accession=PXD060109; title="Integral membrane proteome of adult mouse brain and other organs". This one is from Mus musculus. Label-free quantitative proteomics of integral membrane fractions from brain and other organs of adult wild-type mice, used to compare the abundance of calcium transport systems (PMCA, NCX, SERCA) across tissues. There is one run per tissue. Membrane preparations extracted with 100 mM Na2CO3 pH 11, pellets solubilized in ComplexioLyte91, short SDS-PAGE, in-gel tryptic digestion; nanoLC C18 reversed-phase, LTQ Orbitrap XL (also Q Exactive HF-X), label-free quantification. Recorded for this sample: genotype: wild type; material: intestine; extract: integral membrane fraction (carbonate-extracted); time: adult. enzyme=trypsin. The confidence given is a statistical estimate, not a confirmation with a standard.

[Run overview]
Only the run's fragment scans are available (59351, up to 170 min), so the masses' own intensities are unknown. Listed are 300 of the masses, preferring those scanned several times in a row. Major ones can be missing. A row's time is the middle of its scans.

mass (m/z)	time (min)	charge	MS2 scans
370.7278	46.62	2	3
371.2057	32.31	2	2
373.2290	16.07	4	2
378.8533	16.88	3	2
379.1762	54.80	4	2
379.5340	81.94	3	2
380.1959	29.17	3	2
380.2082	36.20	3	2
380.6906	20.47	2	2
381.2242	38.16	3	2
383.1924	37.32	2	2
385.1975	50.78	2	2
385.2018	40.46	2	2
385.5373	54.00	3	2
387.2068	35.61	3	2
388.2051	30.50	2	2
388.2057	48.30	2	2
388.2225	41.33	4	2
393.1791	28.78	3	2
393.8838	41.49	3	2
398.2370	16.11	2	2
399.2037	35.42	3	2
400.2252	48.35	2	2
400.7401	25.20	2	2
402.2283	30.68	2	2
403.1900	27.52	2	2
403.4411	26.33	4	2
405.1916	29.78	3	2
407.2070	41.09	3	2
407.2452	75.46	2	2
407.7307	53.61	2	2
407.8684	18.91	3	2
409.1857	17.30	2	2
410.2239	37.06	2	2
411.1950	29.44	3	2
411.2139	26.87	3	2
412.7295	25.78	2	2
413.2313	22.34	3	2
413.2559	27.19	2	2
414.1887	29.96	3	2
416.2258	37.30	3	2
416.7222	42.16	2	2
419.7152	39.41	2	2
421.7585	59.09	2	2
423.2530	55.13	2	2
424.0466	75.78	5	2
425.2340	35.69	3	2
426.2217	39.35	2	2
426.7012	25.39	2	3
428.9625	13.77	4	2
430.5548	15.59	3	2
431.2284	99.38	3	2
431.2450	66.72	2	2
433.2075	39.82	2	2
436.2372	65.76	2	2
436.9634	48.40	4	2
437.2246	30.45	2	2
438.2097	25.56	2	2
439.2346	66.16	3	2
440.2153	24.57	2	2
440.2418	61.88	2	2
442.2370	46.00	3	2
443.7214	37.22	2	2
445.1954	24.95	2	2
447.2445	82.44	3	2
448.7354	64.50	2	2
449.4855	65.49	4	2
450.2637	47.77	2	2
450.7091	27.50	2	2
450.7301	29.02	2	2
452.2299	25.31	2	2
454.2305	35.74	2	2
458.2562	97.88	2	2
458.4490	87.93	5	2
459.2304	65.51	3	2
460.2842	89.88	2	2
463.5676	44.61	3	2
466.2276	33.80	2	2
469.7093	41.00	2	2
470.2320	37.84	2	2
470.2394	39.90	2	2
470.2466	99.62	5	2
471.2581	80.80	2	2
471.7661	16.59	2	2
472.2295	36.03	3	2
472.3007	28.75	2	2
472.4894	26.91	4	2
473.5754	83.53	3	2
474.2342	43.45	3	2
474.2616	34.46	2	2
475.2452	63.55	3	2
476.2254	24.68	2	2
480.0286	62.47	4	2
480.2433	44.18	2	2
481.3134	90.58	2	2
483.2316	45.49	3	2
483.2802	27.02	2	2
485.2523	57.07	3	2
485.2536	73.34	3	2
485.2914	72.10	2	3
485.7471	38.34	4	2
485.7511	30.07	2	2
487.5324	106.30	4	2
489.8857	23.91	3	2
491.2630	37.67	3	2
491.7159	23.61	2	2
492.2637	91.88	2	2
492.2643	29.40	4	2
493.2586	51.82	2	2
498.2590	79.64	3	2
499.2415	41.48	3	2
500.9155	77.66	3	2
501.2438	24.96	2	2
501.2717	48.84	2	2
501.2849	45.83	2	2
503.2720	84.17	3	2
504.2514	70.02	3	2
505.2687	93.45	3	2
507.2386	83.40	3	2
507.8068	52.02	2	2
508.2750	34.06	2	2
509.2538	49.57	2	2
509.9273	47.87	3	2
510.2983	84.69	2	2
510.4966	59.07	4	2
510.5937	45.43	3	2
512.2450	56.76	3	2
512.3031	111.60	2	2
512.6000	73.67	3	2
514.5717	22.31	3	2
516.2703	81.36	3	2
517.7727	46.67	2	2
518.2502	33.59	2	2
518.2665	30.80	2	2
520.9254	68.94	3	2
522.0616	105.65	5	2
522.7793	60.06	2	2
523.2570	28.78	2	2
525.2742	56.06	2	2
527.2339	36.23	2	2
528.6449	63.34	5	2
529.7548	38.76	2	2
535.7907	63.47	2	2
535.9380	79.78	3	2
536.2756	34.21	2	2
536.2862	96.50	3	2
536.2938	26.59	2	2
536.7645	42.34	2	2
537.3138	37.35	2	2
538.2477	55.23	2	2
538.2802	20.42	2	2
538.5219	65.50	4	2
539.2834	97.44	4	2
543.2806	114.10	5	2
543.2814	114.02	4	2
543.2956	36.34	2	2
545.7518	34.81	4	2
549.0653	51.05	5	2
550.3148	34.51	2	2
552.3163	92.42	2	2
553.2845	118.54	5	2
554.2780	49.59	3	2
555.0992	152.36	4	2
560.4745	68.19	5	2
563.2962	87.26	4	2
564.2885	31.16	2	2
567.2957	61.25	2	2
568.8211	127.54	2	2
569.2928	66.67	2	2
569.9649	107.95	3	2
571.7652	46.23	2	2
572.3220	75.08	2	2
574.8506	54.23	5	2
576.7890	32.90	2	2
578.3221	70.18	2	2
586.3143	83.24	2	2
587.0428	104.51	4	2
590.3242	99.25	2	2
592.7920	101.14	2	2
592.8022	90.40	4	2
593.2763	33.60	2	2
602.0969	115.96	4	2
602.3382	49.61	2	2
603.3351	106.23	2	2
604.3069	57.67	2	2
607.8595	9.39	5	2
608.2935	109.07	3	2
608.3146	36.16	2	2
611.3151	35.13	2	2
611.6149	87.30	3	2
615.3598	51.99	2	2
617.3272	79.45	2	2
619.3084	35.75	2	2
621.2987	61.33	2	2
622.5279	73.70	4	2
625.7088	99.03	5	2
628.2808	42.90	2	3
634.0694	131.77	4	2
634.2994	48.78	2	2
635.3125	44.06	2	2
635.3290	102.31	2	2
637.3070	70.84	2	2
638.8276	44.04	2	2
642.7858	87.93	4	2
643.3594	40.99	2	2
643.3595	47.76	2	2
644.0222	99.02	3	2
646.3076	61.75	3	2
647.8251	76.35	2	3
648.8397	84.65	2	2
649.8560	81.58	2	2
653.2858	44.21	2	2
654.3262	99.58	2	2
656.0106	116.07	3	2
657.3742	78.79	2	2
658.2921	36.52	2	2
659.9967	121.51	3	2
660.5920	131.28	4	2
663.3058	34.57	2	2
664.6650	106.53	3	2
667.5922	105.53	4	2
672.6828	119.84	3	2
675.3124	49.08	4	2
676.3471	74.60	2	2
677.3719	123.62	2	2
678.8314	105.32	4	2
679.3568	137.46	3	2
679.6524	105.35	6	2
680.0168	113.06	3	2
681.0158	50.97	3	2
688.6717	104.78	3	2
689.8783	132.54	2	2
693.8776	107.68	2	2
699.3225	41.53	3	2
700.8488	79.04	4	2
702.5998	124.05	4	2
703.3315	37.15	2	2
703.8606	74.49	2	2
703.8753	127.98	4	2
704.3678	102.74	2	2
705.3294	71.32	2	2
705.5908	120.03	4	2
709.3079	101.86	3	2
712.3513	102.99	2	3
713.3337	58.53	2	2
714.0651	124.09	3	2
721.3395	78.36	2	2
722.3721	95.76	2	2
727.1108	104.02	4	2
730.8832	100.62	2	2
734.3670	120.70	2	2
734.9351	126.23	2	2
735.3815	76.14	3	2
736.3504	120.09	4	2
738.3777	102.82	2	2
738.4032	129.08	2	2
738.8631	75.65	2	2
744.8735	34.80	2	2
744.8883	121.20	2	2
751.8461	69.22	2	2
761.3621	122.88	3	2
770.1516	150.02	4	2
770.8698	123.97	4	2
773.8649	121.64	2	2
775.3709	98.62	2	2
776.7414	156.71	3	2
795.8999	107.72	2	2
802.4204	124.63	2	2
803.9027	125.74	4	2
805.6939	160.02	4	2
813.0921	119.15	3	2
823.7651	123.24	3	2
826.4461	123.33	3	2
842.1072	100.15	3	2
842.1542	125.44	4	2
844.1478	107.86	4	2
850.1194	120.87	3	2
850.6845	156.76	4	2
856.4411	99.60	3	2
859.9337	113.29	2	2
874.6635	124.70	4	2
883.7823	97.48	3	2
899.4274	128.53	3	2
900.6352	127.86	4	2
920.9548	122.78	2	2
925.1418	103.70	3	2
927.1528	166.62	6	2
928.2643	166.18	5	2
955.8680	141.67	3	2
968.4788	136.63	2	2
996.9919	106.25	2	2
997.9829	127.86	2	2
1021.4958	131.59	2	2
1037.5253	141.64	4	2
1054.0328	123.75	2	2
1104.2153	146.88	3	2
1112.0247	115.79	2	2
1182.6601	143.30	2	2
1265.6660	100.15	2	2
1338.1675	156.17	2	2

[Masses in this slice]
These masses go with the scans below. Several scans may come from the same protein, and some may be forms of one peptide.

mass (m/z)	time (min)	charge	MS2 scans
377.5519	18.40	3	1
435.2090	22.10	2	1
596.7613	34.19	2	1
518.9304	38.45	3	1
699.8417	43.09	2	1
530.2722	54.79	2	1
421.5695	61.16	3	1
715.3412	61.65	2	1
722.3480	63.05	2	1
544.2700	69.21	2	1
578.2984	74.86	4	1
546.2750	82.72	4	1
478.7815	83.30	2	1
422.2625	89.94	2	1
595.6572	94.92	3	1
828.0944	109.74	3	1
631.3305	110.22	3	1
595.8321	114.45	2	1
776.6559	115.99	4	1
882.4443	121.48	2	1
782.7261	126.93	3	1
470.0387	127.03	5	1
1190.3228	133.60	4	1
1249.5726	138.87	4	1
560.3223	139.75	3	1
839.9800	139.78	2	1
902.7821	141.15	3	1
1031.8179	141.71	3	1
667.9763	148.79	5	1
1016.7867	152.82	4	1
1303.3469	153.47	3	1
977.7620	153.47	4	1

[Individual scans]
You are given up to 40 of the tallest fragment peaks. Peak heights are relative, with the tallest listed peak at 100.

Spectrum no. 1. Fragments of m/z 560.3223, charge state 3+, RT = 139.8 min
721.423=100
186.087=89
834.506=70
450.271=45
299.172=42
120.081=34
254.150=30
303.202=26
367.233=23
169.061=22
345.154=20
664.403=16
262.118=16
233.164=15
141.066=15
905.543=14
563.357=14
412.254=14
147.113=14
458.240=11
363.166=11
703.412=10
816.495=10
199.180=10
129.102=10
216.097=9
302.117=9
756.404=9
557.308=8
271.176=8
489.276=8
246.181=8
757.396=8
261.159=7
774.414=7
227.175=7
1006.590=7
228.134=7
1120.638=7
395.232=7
Suggested sequence: ANIIFNTALGTIFGVK (confident)
Protein: Sulfide:quinone oxidoreductase, mitochondrial (Sqor, Q9R112)
Interpreted peaks: 120.081 -> imm(F), 129.102 -> y1-H2O, 147.113 -> y1, 169.061 -> b2-NH3, 186.087 -> b2, 199.180 -> internal II-CO, 216.097 -> internal NT, 227.175 -> internal II, 228.134 -> internal NI, 233.164 -> internal IF-CO, 246.181 -> y2, 261.159 -> internal IF, 262.118 -> internal FN, 271.176 -> a3, 299.172 -> b3, 303.202 -> y3, 345.154 -> internal FNT-H2O, 363.166 -> internal FNT, 395.232 -> b4-NH3, 412.254 -> b4, 450.271 -> y4, 563.357 -> y5, 664.403 -> y6, 703.412 -> y7-H2O, 721.423 -> y7, 756.404 -> b7-H2O, 774.414 -> b7, 816.495 -> y8-H2O, 834.506 -> y8, 905.543 -> y9, 1006.590 -> y10, 1120.638 -> y11

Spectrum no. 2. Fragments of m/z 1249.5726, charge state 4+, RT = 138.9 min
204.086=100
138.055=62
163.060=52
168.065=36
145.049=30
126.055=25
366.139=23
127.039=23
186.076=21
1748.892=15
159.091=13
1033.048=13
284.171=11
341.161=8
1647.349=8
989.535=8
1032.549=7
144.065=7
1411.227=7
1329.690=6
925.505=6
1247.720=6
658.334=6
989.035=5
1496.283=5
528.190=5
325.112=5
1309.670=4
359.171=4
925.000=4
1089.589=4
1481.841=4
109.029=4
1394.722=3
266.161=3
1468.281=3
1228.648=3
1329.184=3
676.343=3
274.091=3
Suggested sequence: no confident match

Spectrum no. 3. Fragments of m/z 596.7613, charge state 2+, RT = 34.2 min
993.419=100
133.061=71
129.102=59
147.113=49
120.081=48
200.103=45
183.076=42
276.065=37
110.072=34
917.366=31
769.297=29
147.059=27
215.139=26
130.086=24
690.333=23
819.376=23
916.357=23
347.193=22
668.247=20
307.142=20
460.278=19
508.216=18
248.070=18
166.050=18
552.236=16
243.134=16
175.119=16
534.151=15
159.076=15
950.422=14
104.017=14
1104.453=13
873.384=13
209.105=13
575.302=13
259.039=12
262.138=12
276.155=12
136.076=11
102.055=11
Suggested sequence: AQC[Propionamide]EDDLAEK (fairly confident)
Protein: Aspartyl/asparaginyl beta-hydroxylase (Asph, Q8BSY0)
Interpreted peaks: 102.055 -> imm(E), 129.102 -> y1-H2O, 130.086 -> y1-NH3, 147.113 -> y1, 183.076 -> b2-NH3, 200.103 -> b2, 276.155 -> y2, 347.193 -> y3, 460.278 -> y4, 534.151 -> internal C[Propionamide]EDD, 552.236 -> y9-H2O++, 575.302 -> y5, 690.333 -> y6, 819.376 -> y7, 917.366 -> b8, 993.419 -> y8, 1104.453 -> y9-NH3

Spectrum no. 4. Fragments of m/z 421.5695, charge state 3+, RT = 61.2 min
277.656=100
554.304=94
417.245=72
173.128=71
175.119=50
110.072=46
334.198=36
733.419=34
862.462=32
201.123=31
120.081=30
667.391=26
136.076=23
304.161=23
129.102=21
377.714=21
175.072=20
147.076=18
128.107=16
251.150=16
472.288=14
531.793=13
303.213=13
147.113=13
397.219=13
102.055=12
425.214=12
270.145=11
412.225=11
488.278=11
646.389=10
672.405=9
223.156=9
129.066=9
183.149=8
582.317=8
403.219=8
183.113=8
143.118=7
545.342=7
Suggested sequence: VTSLESTLEKR (confident)
Protein: Macrophage galactose N-acetyl-galactosamine specific lectin 2 (Mgl2, A9XX86)
Interpreted peaks: 102.055 -> imm(E), 173.128 -> a2, 175.119 -> y1, 183.113 -> b2-H2O, 201.123 -> b2, 270.145 -> b3-H2O, 303.213 -> y2, 488.278 -> y8++, 531.793 -> y9++, 545.342 -> y4, 582.317 -> y10++, 646.389 -> y5, 733.419 -> y6, 862.462 -> y7

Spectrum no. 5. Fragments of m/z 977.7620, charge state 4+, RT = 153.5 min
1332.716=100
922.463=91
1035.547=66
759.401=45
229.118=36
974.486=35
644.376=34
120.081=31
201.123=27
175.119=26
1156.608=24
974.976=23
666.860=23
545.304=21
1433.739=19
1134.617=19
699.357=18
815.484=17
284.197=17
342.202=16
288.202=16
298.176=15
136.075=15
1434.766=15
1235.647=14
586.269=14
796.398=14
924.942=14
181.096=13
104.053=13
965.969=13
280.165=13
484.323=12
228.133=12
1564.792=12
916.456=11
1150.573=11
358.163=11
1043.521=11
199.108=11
Suggested sequence: DLIEDLKSELSSNFEQVILGLMTPTVLYDVQELR (confident)
Protein: Annexin A4 (Anxa4, P97429)
Interpreted peaks: 104.053 -> imm(M), 120.081 -> imm(F), 136.075 -> imm(Y), 175.119 -> y1, 181.096 -> internal TP-H2O, 199.108 -> internal TP, 201.123 -> a2, 228.133 -> internal QV, 229.118 -> b2, 280.165 -> internal PTV-H2O, 284.197 -> internal ILG, 288.202 -> y2, 298.176 -> internal PTV, 342.202 -> b3, 358.163 -> internal IED, 545.304 -> y4, 586.269 -> b5, 644.376 -> y5, 666.860 -> y11++, 699.357 -> b6, 759.401 -> y6, 796.398 -> b14++, 922.463 -> y7, 924.942 -> b16++, 965.969 -> b17-NH3++, 974.486 -> b17++, 1035.547 -> y8, 1043.521 -> b9, 1134.617 -> y9, 1156.608 -> b10, 1235.647 -> y10, 1332.716 -> y11, 1433.739 -> y12, 1564.792 -> y13

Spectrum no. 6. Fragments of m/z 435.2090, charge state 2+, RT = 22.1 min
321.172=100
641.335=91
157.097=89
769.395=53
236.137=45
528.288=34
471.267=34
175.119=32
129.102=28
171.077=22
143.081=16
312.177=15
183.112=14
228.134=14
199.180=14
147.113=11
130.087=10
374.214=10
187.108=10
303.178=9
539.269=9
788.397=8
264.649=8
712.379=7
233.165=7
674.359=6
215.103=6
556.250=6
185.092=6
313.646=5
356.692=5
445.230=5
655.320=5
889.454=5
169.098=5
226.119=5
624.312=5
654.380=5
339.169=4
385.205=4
Suggested sequence: VDVEDHR (fairly confident)
Protein: Macrophage galactose N-acetyl-galactosamine specific lectin 2 (Mgl2, A9XX86)
Interpreted peaks: 175.119 -> y1, 187.108 -> a2, 215.103 -> b2, 312.177 -> y2, 556.250 -> y4, 655.320 -> y5

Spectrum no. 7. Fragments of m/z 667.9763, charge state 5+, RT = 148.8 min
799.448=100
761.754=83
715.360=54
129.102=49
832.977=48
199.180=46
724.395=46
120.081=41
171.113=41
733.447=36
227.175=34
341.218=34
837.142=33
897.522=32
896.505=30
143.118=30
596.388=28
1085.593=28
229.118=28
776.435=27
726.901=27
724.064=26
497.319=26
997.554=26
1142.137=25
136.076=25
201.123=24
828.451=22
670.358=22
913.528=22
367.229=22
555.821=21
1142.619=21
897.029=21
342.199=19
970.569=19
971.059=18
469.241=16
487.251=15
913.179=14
Suggested sequence: unidentified

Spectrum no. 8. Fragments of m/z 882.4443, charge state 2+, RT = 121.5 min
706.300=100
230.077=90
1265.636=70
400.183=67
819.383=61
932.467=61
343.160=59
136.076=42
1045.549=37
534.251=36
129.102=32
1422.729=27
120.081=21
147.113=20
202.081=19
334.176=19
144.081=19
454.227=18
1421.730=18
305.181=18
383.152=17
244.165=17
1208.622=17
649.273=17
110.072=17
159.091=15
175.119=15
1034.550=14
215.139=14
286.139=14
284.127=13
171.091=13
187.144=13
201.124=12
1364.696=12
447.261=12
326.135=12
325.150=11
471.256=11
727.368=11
Suggested sequence: NDLGVGYLLLGDNDSAK (confident)
Protein: Aspartyl/asparaginyl beta-hydroxylase (Asph, Q8BSY0)
Interpreted peaks: 129.102 -> y1-H2O, 136.076 -> imm(Y), 147.113 -> y1, 201.124 -> y2-NH3, 202.081 -> a2, 230.077 -> b2, 286.139 -> internal DLG, 305.181 -> y3, 325.150 -> b3-H2O, 326.135 -> b3-NH3, 334.176 -> internal GYL, 343.160 -> b3, 383.152 -> b4-NH3, 400.183 -> b4, 447.261 -> internal GYLL, 534.251 -> y5, 649.273 -> y6, 706.300 -> y7, 819.383 -> y8, 932.467 -> y9, 1045.549 -> y10, 1208.622 -> y11, 1265.636 -> y12, 1364.696 -> y13, 1421.730 -> y14, 1422.729 -> y14 isotope

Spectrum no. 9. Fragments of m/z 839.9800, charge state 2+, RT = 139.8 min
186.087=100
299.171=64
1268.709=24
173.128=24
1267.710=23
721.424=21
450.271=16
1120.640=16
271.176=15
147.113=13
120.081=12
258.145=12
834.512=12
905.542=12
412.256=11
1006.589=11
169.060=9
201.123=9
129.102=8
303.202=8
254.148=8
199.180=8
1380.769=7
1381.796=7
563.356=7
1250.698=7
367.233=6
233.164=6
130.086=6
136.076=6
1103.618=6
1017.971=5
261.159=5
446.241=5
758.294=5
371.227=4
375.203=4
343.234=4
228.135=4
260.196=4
The same neutral mass as scan 1, at another charge and at about the same time. Recurring here: scan 1's y3, y4, y5, y7, y8, y9, y10 and y11.
Suggested sequence: ANIIFNTALGTIFGVK (confident)
Protein: Sulfide:quinone oxidoreductase, mitochondrial (Sqor, Q9R112)
Interpreted peaks: 120.081 -> imm(F), 129.102 -> y1-H2O, 130.086 -> y1-NH3, 147.113 -> y1, 169.060 -> b2-NH3, 186.087 -> b2, 228.135 -> internal NI, 233.164 -> internal IF-CO, 261.159 -> internal IF, 271.176 -> a3, 299.171 -> b3, 303.202 -> y3, 375.203 -> internal IFN, 412.256 -> b4, 450.271 -> y4, 563.356 -> y5, 721.424 -> y7, 834.512 -> y8, 905.542 -> y9, 1006.589 -> y10, 1103.618 -> y11-NH3, 1120.640 -> y11, 1267.710 -> y12, 1268.709 -> y12 isotope, 1380.769 -> y13

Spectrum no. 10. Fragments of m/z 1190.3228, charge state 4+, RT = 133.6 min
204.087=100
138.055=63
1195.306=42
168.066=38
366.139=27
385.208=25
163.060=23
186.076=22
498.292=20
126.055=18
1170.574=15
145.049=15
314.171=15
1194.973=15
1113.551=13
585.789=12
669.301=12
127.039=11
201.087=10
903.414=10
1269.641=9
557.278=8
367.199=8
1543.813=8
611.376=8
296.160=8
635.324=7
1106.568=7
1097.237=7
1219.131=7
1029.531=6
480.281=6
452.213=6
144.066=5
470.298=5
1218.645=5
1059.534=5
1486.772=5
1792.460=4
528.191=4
Suggested sequence: unidentified

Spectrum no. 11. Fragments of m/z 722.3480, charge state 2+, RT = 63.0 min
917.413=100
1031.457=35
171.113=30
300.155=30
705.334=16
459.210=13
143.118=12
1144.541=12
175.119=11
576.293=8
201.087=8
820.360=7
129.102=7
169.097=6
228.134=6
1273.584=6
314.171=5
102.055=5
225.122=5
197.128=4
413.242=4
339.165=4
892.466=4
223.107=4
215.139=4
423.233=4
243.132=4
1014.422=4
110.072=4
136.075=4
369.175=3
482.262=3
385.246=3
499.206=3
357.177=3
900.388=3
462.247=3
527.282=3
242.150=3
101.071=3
Suggested sequence: VAELNPDENC[Propionamide]IR (leaning)
Protein: Sulfide:quinone oxidoreductase, mitochondrial (Sqor, Q9R112), if the peptide is right
Interpreted peaks: 102.055 -> imm(E), 143.118 -> a2, 171.113 -> b2, 175.119 -> y1, 201.087 -> internal AE, 215.139 -> internal EL-CO, 225.122 -> internal EL-H2O, 228.134 -> internal LN, 243.132 -> internal EL, 300.155 -> b3, 314.171 -> internal AEL, 339.165 -> internal ELN-H2O, 357.177 -> internal ELN, 385.246 -> a4, 413.242 -> b4, 459.210 -> y7++, 462.247 -> y3, 527.282 -> b5, 576.293 -> y4, 705.334 -> y5, 820.360 -> y6, 900.388 -> y7-NH3, 917.413 -> y7, 1014.422 -> y8-NH3, 1031.457 -> y8, 1144.541 -> y9, 1273.584 -> y10

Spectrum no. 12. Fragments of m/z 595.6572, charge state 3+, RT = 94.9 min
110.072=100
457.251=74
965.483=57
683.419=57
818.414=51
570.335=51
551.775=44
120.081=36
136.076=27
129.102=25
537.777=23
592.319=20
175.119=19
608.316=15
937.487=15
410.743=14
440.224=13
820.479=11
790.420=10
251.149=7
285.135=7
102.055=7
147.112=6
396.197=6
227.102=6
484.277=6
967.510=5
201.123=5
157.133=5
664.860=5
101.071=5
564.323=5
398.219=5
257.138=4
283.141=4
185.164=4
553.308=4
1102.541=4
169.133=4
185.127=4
Suggested sequence: [Gln->pyro-Glu]-QQRPVPEFHLLPGQR (confident)
Protein: Tyrosine-protein kinase Lyn (Lyn, P25911)
Interpreted peaks: 101.071 -> imm(Q), 102.055 -> imm(E), 110.072 -> imm(H), 120.081 -> imm(F), 175.119 -> y1, 227.102 -> internal PE, 251.149 -> internal HL, 257.138 -> internal FH-CO, 283.141 -> internal PGQ, 285.135 -> internal FH, 396.197 -> b3, 398.219 -> internal FHL, 410.743 -> y7++, 440.224 -> y4-NH3, 457.251 -> y4, 484.277 -> y8++, 551.775 -> b9++, 553.308 -> y5-NH3, 564.323 -> a5, 570.335 -> y5, 592.319 -> b5, 608.316 -> b10++, 664.860 -> b11++, 683.419 -> y6, 790.420 -> a7, 818.414 -> b7, 820.479 -> y7, 937.487 -> a8, 965.483 -> b8, 1102.541 -> b9

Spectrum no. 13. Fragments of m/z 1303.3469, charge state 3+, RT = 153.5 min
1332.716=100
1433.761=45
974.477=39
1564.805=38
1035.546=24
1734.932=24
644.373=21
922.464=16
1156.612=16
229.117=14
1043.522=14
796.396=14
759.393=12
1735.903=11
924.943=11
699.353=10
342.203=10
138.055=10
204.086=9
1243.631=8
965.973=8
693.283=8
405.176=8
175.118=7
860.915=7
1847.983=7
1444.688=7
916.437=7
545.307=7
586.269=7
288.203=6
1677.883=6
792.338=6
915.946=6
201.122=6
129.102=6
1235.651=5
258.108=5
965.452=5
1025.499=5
Same neutral mass as scan 5, at another charge and at about the same time. Recurring here: scan 5's y5, y6, y7, y8, y10, y11, y12 and y13.
Suggested sequence: DLIEDLKSELSSNFEQVILGLMTPTVLYDVQELR (confident)
Protein: Annexin A4 (Anxa4, P97429)
Interpreted peaks: 175.118 -> y1, 201.122 -> a2, 229.117 -> b2, 258.108 -> internal EQ, 288.203 -> y2, 342.203 -> b3, 405.176 -> internal FEQ, 545.307 -> y4, 586.269 -> b5, 644.373 -> y5, 699.353 -> b6, 759.393 -> y6, 796.396 -> b14++, 860.915 -> b15++, 915.946 -> b16-H2O++, 916.437 -> b16-NH3++, 922.464 -> y7, 924.943 -> b16++, 965.973 -> b17-NH3++, 974.477 -> b17++, 1025.499 -> b9-H2O, 1035.546 -> y8, 1043.522 -> b9, 1156.612 -> b10, 1235.651 -> y10, 1243.631 -> b11, 1332.716 -> y11, 1433.761 -> y12, 1444.688 -> b13, 1564.805 -> y13, 1677.883 -> y14, 1734.932 -> y15, 1847.983 -> y16

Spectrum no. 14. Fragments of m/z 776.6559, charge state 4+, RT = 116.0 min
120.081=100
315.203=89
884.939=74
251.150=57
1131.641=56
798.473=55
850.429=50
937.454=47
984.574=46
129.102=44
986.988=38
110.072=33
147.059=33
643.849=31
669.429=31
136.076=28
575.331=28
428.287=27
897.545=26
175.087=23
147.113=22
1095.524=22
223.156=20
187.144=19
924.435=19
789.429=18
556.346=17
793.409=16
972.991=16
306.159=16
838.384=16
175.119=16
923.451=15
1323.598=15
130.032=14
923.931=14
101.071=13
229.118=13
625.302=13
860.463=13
Suggested sequence: HLGPGLVDAAQARPSDNC[Propionamide]VFSVELQLPAK (fairly confident)
Protein: Amine oxidase [copper-containing] 3 (Aoc3, O70423) (or a close relative)
Interpreted peaks: 101.071 -> imm(Q), 110.072 -> imm(H), 120.081 -> imm(F), 129.102 -> y1-H2O, 147.113 -> y1, 223.156 -> a2, 229.118 -> internal VE, 251.150 -> b2, 315.203 -> y3, 428.287 -> y4, 556.346 -> y5, 575.331 -> b6, 625.302 -> b18+++, 643.849 -> b13++, 669.429 -> y6, 789.429 -> b8, 793.409 -> b16++, 798.473 -> y7, 850.429 -> b17++, 860.463 -> b9, 897.545 -> y8, 937.454 -> b18++, 984.574 -> y9, 986.988 -> b19++, 1095.524 -> b21-NH3++, 1131.641 -> y10

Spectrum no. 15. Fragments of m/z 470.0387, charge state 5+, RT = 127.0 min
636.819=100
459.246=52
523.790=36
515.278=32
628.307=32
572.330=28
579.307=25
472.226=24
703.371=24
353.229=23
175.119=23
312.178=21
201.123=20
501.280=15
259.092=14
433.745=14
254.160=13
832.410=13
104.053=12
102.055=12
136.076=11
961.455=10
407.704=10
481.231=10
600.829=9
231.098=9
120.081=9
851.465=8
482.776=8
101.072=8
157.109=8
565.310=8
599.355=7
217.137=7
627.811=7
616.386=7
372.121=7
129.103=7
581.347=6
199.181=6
Suggested sequence: RPVLDREYQDIEEMIFHR (confident)
Protein: Amine oxidase [copper-containing] 3 (Aoc3, O70423)
Interpreted peaks: 101.072 -> imm(Q), 102.055 -> imm(E), 104.053 -> imm(M), 120.081 -> imm(F), 136.076 -> imm(Y), 157.109 -> y1-H2O, 175.119 -> y1, 231.098 -> internal EE-CO, 254.160 -> b2, 259.092 -> internal EE, 312.178 -> y2, 353.229 -> b3, 407.704 -> y6-H2O++, 433.745 -> b7++, 459.246 -> y3, 472.226 -> y7-H2O++, 481.231 -> y7++, 515.278 -> b8++, 572.330 -> y4, 579.307 -> b9++, 627.811 -> b10-H2O++, 628.307 -> b10-NH3++, 636.819 -> b10++, 703.371 -> y5, 832.410 -> y6, 961.455 -> y7

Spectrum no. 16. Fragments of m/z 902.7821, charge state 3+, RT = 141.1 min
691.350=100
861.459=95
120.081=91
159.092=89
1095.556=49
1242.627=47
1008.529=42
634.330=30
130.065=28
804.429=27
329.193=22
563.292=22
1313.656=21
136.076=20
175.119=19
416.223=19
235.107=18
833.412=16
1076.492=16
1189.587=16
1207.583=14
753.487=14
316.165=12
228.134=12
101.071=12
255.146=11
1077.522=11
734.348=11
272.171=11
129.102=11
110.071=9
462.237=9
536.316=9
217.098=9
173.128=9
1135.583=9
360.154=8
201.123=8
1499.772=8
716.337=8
Suggested sequence: FSVQGSQVSSSLWAFSFGLGAFSGPR (confident)
Protein: Amine oxidase [copper-containing] 3 (Aoc3, O70423)
Interpreted peaks: 101.071 -> imm(Q), 120.081 -> imm(F), 159.092 -> imm(W), 173.128 -> internal SL-CO, 175.119 -> y1, 201.123 -> internal SL, 217.098 -> b2-H2O, 228.134 -> internal VQ, 235.107 -> b2, 255.146 -> y2-NH3, 272.171 -> y2, 316.165 -> b3-H2O, 329.193 -> y3, 416.223 -> y4, 462.237 -> b4, 563.292 -> y5, 634.330 -> y6, 691.350 -> y7, 716.337 -> b7-H2O, 734.348 -> b7, 804.429 -> y8, 833.412 -> b8, 861.459 -> y9, 1008.529 -> y10, 1076.492 -> b11-H2O, 1095.556 -> y11, 1189.587 -> b12-H2O, 1207.583 -> b12, 1242.627 -> y12, 1313.656 -> y13

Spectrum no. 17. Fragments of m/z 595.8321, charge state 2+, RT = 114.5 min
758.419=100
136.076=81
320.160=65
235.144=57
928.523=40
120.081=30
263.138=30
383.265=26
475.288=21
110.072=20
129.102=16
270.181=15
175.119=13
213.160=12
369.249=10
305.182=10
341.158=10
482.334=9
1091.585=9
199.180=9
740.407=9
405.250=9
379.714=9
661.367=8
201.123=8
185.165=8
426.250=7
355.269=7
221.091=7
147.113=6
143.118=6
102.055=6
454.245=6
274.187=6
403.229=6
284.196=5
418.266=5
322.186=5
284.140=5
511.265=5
Suggested sequence: VYGLPWGIGTK (confident)
Protein: Solute carrier family 23 member 4 (Slc23a4, A0A0J9YUX7)
Interpreted peaks: 129.102 -> y1-H2O, 136.076 -> imm(Y), 147.113 -> y1, 221.091 -> internal YG, 235.144 -> a2, 263.138 -> b2, 284.140 -> internal PW, 305.182 -> y3, 320.160 -> b3, 341.158 -> internal PWG, 379.714 -> y7++, 418.266 -> y4, 454.245 -> internal GLPW, 475.288 -> y5, 511.265 -> internal PWGIG, 661.367 -> y6, 740.407 -> y7-H2O, 758.419 -> y7, 928.523 -> y9, 1091.585 -> y10

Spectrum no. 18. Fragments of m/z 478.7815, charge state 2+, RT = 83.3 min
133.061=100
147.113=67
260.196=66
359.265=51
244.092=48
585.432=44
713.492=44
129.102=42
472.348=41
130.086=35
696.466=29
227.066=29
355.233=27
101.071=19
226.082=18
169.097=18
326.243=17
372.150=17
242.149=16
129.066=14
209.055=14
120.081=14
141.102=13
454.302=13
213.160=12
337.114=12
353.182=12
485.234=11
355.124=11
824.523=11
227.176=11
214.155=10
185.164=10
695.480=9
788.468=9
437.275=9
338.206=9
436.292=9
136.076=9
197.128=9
Suggested sequence: VGGAFAPPLK (doubtful); else PALWTIQK (doubtful)
Another sequence also explains some of the peaks.
Interpreted peaks (best match): 120.081 -> imm(F), 129.102 -> a2, 130.086 -> y1-NH3, 147.113 -> y1, 260.196 -> y2, 436.292 -> y4-H2O, 437.275 -> y4-NH3, 454.302 -> y4

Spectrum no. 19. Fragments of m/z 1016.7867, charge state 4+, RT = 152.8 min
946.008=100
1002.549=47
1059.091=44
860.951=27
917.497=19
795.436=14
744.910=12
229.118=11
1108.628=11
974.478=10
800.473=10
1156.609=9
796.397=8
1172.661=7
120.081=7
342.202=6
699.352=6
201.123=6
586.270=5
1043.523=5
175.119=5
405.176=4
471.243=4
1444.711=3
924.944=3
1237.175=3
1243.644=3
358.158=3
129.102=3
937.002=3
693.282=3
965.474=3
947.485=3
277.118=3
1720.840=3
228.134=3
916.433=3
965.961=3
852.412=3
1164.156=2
Compared with scan 5, this peptide measures about 156.10 Da heavier. The peaks in common include that scan's b5, b6, b9, b10, b14++, b16++, b17++ and y1. Moved by the same mass, divided by the ion's charge: scan 5's y5 to 800.473 (y6 here), y11++ to 744.910 (y12++ here).
Suggested sequence: DLIEDLKSELSSNFEQVILGLMTPTVLYDVQELRR (confident)
Protein: Annexin A4 (Anxa4, P97429)
Interpreted peaks: 120.081 -> imm(F), 175.119 -> y1, 201.123 -> a2, 228.134 -> internal QV, 229.118 -> b2, 277.118 -> internal FE, 342.202 -> b3, 358.158 -> internal IED, 405.176 -> internal FEQ, 471.243 -> b4, 586.270 -> b5, 699.352 -> b6, 744.910 -> y12++, 795.436 -> y13++, 796.397 -> b14++, 800.473 -> y6, 860.951 -> y14++, 916.433 -> b16-NH3++, 917.497 -> y15++, 924.944 -> b16++, 937.002 -> y16-H2O++, 946.008 -> y16++, 965.474 -> b17-H2O++, 965.961 -> b17-NH3++, 974.478 -> b17++, 1002.549 -> y17++, 1043.523 -> b9, 1059.091 -> y18++, 1108.628 -> y19++, 1156.609 -> b10, 1172.661 -> y20++, 1237.175 -> y21++, 1243.644 -> b11, 1444.711 -> b13

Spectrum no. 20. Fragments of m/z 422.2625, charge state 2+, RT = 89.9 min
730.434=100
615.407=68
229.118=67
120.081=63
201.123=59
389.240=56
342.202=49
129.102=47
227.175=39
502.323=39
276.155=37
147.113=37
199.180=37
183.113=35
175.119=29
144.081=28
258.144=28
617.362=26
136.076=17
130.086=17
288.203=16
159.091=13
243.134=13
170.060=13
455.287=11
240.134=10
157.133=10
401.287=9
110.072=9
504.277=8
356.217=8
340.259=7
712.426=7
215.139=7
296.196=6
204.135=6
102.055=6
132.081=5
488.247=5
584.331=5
Suggested sequence: LDLLLEK (fairly confident)
Interpreted peaks: 102.055 -> imm(E), 129.102 -> y1-H2O, 130.086 -> y1-NH3, 147.113 -> y1, 199.180 -> internal LL-CO, 201.123 -> a2, 215.139 -> internal LE-CO, 227.175 -> internal LL, 229.118 -> b2, 243.134 -> internal LE, 258.144 -> y2-H2O, 276.155 -> y2, 340.259 -> internal LLL, 342.202 -> b3, 356.217 -> internal LLE, 389.240 -> y3, 455.287 -> b4, 502.323 -> y4, 615.407 -> y5, 712.426 -> y6-H2O, 730.434 -> y6

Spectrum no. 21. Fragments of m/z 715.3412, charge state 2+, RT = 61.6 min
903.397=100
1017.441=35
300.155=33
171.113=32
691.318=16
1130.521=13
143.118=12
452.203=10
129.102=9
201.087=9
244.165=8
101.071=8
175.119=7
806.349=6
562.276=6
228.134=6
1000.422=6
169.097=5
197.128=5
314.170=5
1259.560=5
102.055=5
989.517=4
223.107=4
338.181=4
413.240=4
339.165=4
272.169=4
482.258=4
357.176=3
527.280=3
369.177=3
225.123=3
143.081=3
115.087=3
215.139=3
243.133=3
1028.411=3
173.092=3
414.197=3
Suggested sequence: VAELNPDENC[Carbamidomethyl]IR (confident)
Protein: Sulfide:quinone oxidoreductase, mitochondrial (Sqor, Q9R112)
Interpreted peaks: 102.055 -> imm(E), 143.118 -> a2, 171.113 -> b2, 173.092 -> internal AE-CO, 175.119 -> y1, 201.087 -> internal AE, 215.139 -> internal EL-CO, 225.123 -> internal EL-H2O, 228.134 -> internal LN, 243.133 -> internal EL, 300.155 -> b3, 314.170 -> internal AEL, 339.165 -> internal ELN-H2O, 357.176 -> internal ELN, 413.240 -> b4, 452.203 -> y7++, 527.280 -> b5, 562.276 -> y4, 691.318 -> y5, 806.349 -> y6, 903.397 -> y7, 1000.422 -> y8-NH3, 1017.441 -> y8, 1130.521 -> y9, 1259.560 -> y10

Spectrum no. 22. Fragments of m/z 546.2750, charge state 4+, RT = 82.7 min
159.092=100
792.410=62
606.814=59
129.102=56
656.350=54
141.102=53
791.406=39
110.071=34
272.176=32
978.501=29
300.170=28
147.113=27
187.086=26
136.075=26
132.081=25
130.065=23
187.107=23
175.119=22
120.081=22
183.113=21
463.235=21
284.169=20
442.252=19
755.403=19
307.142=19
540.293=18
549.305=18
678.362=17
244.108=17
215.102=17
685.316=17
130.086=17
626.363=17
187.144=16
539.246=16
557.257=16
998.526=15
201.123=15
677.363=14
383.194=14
Suggested sequence: SPVADSAGWVDVDKETLQHK (confident)
Protein: Sulfide:quinone oxidoreductase, mitochondrial (Sqor, Q9R112)
Interpreted peaks: 110.071 -> imm(H), 129.102 -> y1-H2O, 130.086 -> y1-NH3, 147.113 -> y1, 159.092 -> imm(W), 187.107 -> internal VD-CO, 215.102 -> internal VD, 244.108 -> internal GW, 284.169 -> y2, 383.194 -> internal PVAD, 442.252 -> y7++, 539.246 -> b6-H2O, 540.293 -> y9-H2O++, 549.305 -> y9++, 557.257 -> b6, 606.814 -> y10++, 626.363 -> y5, 656.350 -> y11++, 685.316 -> b8, 755.403 -> y6, 998.526 -> y8

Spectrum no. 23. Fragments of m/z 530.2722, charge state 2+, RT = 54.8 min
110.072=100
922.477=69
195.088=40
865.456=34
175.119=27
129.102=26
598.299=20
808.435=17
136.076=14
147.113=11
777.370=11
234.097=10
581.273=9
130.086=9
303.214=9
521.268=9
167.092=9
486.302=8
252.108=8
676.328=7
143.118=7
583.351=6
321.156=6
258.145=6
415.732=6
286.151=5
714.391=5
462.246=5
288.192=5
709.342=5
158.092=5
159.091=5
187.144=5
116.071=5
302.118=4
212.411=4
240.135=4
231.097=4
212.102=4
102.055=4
Suggested sequence: HGGPLPYYR (confident)
Protein: Amine oxidase [copper-containing] 3 (Aoc3, O70423) (or a close relative)
Interpreted peaks: 110.072 -> imm(H), 136.076 -> imm(Y), 158.092 -> y1-NH3, 167.092 -> a2, 175.119 -> y1, 195.088 -> b2, 212.102 -> internal GGP, 234.097 -> b3-H2O, 252.108 -> b3, 321.156 -> y2-NH3, 462.246 -> b5, 521.268 -> p-H2O++, 581.273 -> y4-NH3, 598.299 -> y4, 808.435 -> y6, 865.456 -> y7, 922.477 -> y8

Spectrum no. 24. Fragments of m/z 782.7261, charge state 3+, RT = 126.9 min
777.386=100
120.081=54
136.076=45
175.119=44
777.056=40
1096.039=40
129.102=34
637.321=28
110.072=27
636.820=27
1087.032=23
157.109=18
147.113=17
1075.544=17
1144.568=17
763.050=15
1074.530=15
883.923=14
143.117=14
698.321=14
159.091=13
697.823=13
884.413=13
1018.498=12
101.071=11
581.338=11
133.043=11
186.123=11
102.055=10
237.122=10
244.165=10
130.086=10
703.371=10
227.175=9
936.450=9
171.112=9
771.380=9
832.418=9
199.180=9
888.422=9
Same neutral mass as scan 15, in a different charge state and at about the same time. Recurring here: that scan's b10++, y1, y5 and y6.
Suggested sequence: RPVLDREYQDIEEMIFHR (fairly confident)
Protein: Amine oxidase [copper-containing] 3 (Aoc3, O70423)
Interpreted peaks: 101.071 -> imm(Q), 102.055 -> imm(E), 110.072 -> imm(H), 120.081 -> imm(F), 136.076 -> imm(Y), 157.109 -> y1-H2O, 175.119 -> y1, 581.338 -> b5, 636.820 -> b10++, 637.321 -> b10++ isotope, 703.371 -> y5, 777.056 -> p-NH3+++, 777.386 -> p-NH3+++ isotope, 832.418 -> y6, 1074.530 -> y8, 1087.032 -> y17-NH3++

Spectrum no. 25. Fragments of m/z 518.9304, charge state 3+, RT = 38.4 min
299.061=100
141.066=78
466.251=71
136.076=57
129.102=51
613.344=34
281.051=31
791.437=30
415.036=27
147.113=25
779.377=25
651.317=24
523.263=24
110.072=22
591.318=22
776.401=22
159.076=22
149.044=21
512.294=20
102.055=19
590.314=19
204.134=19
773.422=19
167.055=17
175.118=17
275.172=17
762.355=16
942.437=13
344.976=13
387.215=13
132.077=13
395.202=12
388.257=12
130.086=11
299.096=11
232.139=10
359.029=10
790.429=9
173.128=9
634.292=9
Suggested sequence: RINQTYQQQYGR (confident)
Protein: Annexin A4 (Anxa4, P97429)
Interpreted peaks: 136.076 -> imm(Y), 175.118 -> y1, 232.139 -> y2, 395.202 -> y3, 512.294 -> b4, 523.263 -> y4, 613.344 -> b5, 634.292 -> y5-NH3, 651.317 -> y5, 762.355 -> y6-NH3, 776.401 -> b6, 779.377 -> y6, 942.437 -> y7

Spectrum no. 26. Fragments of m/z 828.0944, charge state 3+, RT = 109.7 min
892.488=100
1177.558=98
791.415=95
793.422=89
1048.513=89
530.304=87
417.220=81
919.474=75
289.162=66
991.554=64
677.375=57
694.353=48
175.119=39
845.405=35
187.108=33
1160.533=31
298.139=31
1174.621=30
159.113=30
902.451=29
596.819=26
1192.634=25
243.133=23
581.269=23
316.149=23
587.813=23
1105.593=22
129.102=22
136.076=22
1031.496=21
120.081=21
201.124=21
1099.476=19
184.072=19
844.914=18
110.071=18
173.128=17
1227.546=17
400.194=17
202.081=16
Suggested sequence: LENSHLVVVNSLEEQNFLQNR (confident)
Protein: Macrophage galactose N-acetyl-galactosamine specific lectin 2 (Mgl2, A9XX86)
Interpreted peaks: 110.071 -> imm(H), 120.081 -> imm(F), 173.128 -> internal SL-CO, 175.119 -> y1, 184.072 -> internal NS-H2O, 201.124 -> internal SL, 202.081 -> internal NS, 243.133 -> b2, 289.162 -> y2, 400.194 -> y3-NH3, 417.220 -> y3, 530.304 -> y4, 581.269 -> b5, 587.813 -> b11-H2O++, 596.819 -> b11++, 677.375 -> y5, 694.353 -> b6, 791.415 -> y6, 793.422 -> b7, 892.488 -> b8, 902.451 -> y7-NH3, 919.474 -> y7, 991.554 -> b9, 1031.496 -> y8-NH3, 1048.513 -> y8, 1105.593 -> b10, 1160.533 -> y9-NH3, 1174.621 -> b11-H2O, 1177.558 -> y9, 1192.634 -> b11

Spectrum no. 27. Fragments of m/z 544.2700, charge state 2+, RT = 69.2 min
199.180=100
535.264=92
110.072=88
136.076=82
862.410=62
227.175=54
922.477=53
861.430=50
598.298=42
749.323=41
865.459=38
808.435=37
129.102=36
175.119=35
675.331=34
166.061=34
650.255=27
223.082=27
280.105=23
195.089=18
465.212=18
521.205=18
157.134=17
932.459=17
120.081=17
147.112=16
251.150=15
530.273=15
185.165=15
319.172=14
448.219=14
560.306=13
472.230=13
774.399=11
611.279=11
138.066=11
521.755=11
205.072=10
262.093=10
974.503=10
Compared with scan 23, the neutral mass is about 28.00 Da heavier. The peaks in common include that scan's y1, y4, y6, y7 and y8. Shifted by that mass: scan 23's b2 to 223.082, b3 to 280.105.
Suggested sequence: [Formyl]-HGGPLPYYR (fairly confident)
Protein: Amine oxidase [copper-containing] 3 (Aoc3, O70423) (or a close relative)
Interpreted peaks: 110.072 -> imm(H), 136.076 -> imm(Y), 138.066 -> a1, 166.061 -> b1, 175.119 -> y1, 195.089 -> a2, 205.072 -> b2-H2O, 223.082 -> b2, 262.093 -> b3-H2O, 280.105 -> b3, 472.230 -> b5-H2O, 535.264 -> p-H2O++, 598.298 -> y4, 808.435 -> y6, 865.459 -> y7, 922.477 -> y8

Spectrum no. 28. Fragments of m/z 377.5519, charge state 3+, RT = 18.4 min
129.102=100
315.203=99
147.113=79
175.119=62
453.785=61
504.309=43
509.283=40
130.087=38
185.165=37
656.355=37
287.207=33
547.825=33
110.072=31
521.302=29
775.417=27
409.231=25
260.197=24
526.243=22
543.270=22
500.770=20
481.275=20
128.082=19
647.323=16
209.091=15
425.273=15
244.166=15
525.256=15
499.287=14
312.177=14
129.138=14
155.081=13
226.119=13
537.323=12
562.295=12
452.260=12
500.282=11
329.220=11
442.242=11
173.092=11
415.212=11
Suggested sequence: LNKKEEELK (confident)
Protein: Gap junction alpha-1 protein (Gja1, P23242)
Interpreted peaks: 129.102 -> y1-H2O, 130.087 -> y1-NH3, 147.113 -> y1, 260.197 -> y2, 452.260 -> y7++, 500.282 -> y8-H2O++, 500.770 -> y8-NH3++, 509.283 -> y8++, 647.323 -> y5, 775.417 -> y6

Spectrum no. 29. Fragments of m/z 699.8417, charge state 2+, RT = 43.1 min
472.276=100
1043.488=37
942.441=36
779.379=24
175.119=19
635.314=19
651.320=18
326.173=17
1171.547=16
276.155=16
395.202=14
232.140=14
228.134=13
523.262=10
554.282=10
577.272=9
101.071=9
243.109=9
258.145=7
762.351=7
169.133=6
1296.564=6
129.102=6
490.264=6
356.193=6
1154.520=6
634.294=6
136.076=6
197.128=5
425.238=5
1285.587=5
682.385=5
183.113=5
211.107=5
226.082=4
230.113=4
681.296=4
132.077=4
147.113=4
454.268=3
Relative to scan 25, this peptide measures about 156.10 Da lighter. Shared peaks include scan 25's y1, y2, y3, y4, y5, y6 and y7. Moved by the same mass: that scan's b4 to 356.193 (b3 here).
Suggested sequence: INQTYQQQYGR (confident)
Protein: Annexin A4 (Anxa4, P97429)
Interpreted peaks: 101.071 -> imm(Q), 136.076 -> imm(Y), 175.119 -> y1, 211.107 -> b2-NH3, 228.134 -> b2, 230.113 -> internal QT, 232.140 -> y2, 243.109 -> internal NQ, 356.193 -> b3, 395.202 -> y3, 523.262 -> y4, 577.272 -> y9-H2O++, 634.294 -> y5-NH3, 651.320 -> y5, 762.351 -> y6-NH3, 779.379 -> y6, 942.441 -> y7, 1043.488 -> y8, 1154.520 -> y9-NH3, 1171.547 -> y9, 1285.587 -> y10

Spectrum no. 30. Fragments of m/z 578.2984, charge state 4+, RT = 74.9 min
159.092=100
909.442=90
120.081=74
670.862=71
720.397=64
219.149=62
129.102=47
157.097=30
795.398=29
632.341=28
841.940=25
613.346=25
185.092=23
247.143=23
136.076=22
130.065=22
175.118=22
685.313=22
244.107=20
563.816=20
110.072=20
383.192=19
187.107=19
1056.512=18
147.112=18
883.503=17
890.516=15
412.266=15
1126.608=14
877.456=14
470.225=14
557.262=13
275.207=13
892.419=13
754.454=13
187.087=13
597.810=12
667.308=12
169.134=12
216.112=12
Against scan 22, the neutral mass is about 128.09 Da heavier. Recurring here: that scan's b6, b8 and y1. Shifted by that mass, divided by the ion's charge: that scan's y2 to 412.266 (y3 here), y5 to 754.454 (y6 here), y6 to 883.503 (y7 here), y8 to 1126.608 (y9 here), y9++ to 613.346 (y10++ here).
Suggested sequence: SPVADSAGWVDVDKETLQHKK (confident)
Protein: Sulfide:quinone oxidoreductase, mitochondrial (Sqor, Q9R112)
Interpreted peaks: 110.072 -> imm(H), 129.102 -> y1-H2O, 147.112 -> y1, 157.097 -> a2, 159.092 -> imm(W), 185.092 -> b2, 216.112 -> internal GW-CO, 244.107 -> internal GW, 275.207 -> y2, 383.192 -> internal PVAD, 412.266 -> y3, 470.225 -> b5, 557.262 -> b6, 563.816 -> y9++, 613.346 -> y10++, 667.308 -> b8-H2O, 670.862 -> y11++, 685.313 -> b8, 720.397 -> y12++, 754.454 -> y6, 841.940 -> y14++, 877.456 -> y15++, 883.503 -> y7, 1126.608 -> y9

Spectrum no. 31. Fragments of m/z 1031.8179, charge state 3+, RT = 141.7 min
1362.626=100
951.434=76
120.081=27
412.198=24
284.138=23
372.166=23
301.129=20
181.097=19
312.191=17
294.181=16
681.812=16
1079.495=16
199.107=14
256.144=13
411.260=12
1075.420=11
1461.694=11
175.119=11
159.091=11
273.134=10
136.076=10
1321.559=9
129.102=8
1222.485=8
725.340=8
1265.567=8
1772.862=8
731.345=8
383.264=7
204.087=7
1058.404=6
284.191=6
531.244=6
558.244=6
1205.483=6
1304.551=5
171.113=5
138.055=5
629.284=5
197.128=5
Suggested sequence: NWAWAEDMAFVPTIVPWQPEYQMQR (confident)
Protein: Amine oxidase [copper-containing] 3 (Aoc3, O70423)
Interpreted peaks: 120.081 -> imm(F), 136.076 -> imm(Y), 159.091 -> imm(W), 171.113 -> internal PT-CO, 175.119 -> y1, 181.097 -> internal PT-H2O, 197.128 -> internal VP, 199.107 -> internal PT, 256.144 -> internal PW-CO, 273.134 -> a2, 284.138 -> internal PW, 294.181 -> internal PTI-H2O, 301.129 -> b2, 312.191 -> internal PTI, 372.166 -> b3, 411.260 -> internal VPTI, 412.198 -> internal PWQ, 531.244 -> y8-H2O++, 558.244 -> b4, 629.284 -> b5, 681.812 -> y10++, 725.340 -> y5, 731.345 -> y11++, 951.434 -> y7, 1058.404 -> b9-NH3, 1075.420 -> b9, 1079.495 -> y8, 1205.483 -> b10-NH3, 1222.485 -> b10, 1265.567 -> y9, 1304.551 -> b11-NH3, 1321.559 -> b11, 1362.626 -> y10, 1461.694 -> y11, 1772.862 -> y14

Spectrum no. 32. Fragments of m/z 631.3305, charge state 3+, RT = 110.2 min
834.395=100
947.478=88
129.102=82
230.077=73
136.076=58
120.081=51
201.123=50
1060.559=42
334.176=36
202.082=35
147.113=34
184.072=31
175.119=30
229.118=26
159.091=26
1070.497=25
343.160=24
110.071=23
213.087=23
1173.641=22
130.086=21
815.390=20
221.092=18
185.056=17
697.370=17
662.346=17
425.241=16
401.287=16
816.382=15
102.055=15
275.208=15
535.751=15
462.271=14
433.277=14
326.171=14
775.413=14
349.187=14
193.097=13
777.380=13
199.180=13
Compared with scan 8, the neutral mass is about 128.10 Da heavier. The peaks in common include that scan's b2, b3 and y1. Moved by the same mass: that scan's y3 to 433.277 (y4 here), y5 to 662.346 (y6 here), y6 to 777.380 (y7 here), y7 to 834.395 (y8 here), y8 to 947.478 (y9 here).
Suggested sequence: NDLGVGYLLLGDNDSAKK (confident)
Protein: Aspartyl/asparaginyl beta-hydroxylase (Asph, Q8BSY0)
Interpreted peaks: 129.102 -> y1-H2O, 130.086 -> y1-NH3, 136.076 -> imm(Y), 147.113 -> y1, 193.097 -> internal GY-CO, 201.123 -> internal DL-CO, 202.082 -> a2, 221.092 -> internal GY, 229.118 -> internal DL, 230.077 -> b2, 275.208 -> y2, 334.176 -> internal GYL, 343.160 -> b3, 433.277 -> y4, 662.346 -> y6, 697.370 -> y13++, 775.413 -> y15++, 777.380 -> y7, 815.390 -> b8-NH3, 816.382 -> y8-H2O, 834.395 -> y8, 947.478 -> y9, 1060.559 -> y10, 1173.641 -> y11

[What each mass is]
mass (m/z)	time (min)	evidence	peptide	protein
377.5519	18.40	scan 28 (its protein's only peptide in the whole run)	LNKKEEELK	Gja1 (rests on one peptide)
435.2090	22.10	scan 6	VDVEDHR	Mgl2
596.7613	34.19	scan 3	AQC[Propionamide]EDDLAEK	Asph
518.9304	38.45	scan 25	RINQTYQQQYGR	Anxa4
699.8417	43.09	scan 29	INQTYQQQYGR	Anxa4
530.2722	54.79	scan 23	HGGPLPYYR	Aoc3 (or a close relative)
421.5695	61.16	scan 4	VTSLESTLEKR	Mgl2
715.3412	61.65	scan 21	VAELNPDENC[Carbamidomethyl]IR	Sqor
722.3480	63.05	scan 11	VAELNPDENC[Propionamide]IR (uncertain)	Sqor, if the peptide is right
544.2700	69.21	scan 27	[Formyl]-HGGPLPYYR	Aoc3 (or a close relative)
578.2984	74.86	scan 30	SPVADSAGWVDVDKETLQHKK	Sqor
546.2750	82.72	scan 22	SPVADSAGWVDVDKETLQHK	Sqor
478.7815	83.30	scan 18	VGGAFAPPLK (only a guess)	-
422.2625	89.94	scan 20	LDLLLEK	-
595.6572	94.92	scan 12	[Gln->pyro-Glu]-QQRPVPEFHLLPGQR	Lyn
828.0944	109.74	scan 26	LENSHLVVVNSLEEQNFLQNR	Mgl2
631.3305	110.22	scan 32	NDLGVGYLLLGDNDSAKK	Asph
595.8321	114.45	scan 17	VYGLPWGIGTK	Slc23a4
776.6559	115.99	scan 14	HLGPGLVDAAQARPSDNC[Propionamide]VFSVELQLPAK	Aoc3 (or a close relative)
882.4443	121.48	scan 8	NDLGVGYLLLGDNDSAK	Asph
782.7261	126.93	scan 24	RPVLDREYQDIEEMIFHR	Aoc3
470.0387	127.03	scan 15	RPVLDREYQDIEEMIFHR	Aoc3
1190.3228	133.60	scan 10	not assigned	-
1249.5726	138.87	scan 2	not assigned	-
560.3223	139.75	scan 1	ANIIFNTALGTIFGVK	Sqor
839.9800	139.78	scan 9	ANIIFNTALGTIFGVK	Sqor
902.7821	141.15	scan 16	FSVQGSQVSSSLWAFSFGLGAFSGPR	Aoc3
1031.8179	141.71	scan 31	NWAWAEDMAFVPTIVPWQPEYQMQR	Aoc3
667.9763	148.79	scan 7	not assigned	-
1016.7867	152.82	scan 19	DLIEDLKSELSSNFEQVILGLMTPTVLYDVQELRR	Anxa4
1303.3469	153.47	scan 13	DLIEDLKSELSSNFEQVILGLMTPTVLYDVQELR	Anxa4
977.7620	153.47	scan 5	DLIEDLKSELSSNFEQVILGLMTPTVLYDVQELR	Anxa4

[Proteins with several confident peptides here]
- Scans 1, 9, 21, 22 and 30: 4 peptides of Sulfide:quinone oxidoreductase, mitochondrial (Sqor, Q9R112). These scans cover residues 118-129, 225-240 and 307-327 of its 450 residues. Scan 11 may belong here too.
- Scans 3, 8 and 32: 3 peptides of Aspartyl/asparaginyl beta-hydroxylase (Asph, Q8BSY0). These scans cover residues 365-374 and 441-458 of its 741 residues.
- Scans 4, 6 and 26: 3 peptides of Macrophage galactose N-acetyl-galactosamine specific lectin 2 (Mgl2, A9XX86). These scans cover residues 119-125, 138-148 and 220-240 of its 381 residues.
- Scans 5, 13, 19, 25 and 29: 4 peptides of Annexin A4 (Anxa4, P97429). These scans cover residues 63-97 and 123-134 of its 319 residues.
- Scans 14, 15, 16, 23, 24, 27 and 31: 5 peptides of Amine oxidase [copper-containing] 3 (Aoc3, O70423). These scans cover residues 78-106, 160-186, 323-348 and 537-561 of its 765 residues. 2 of the peptides could also come from a close relative.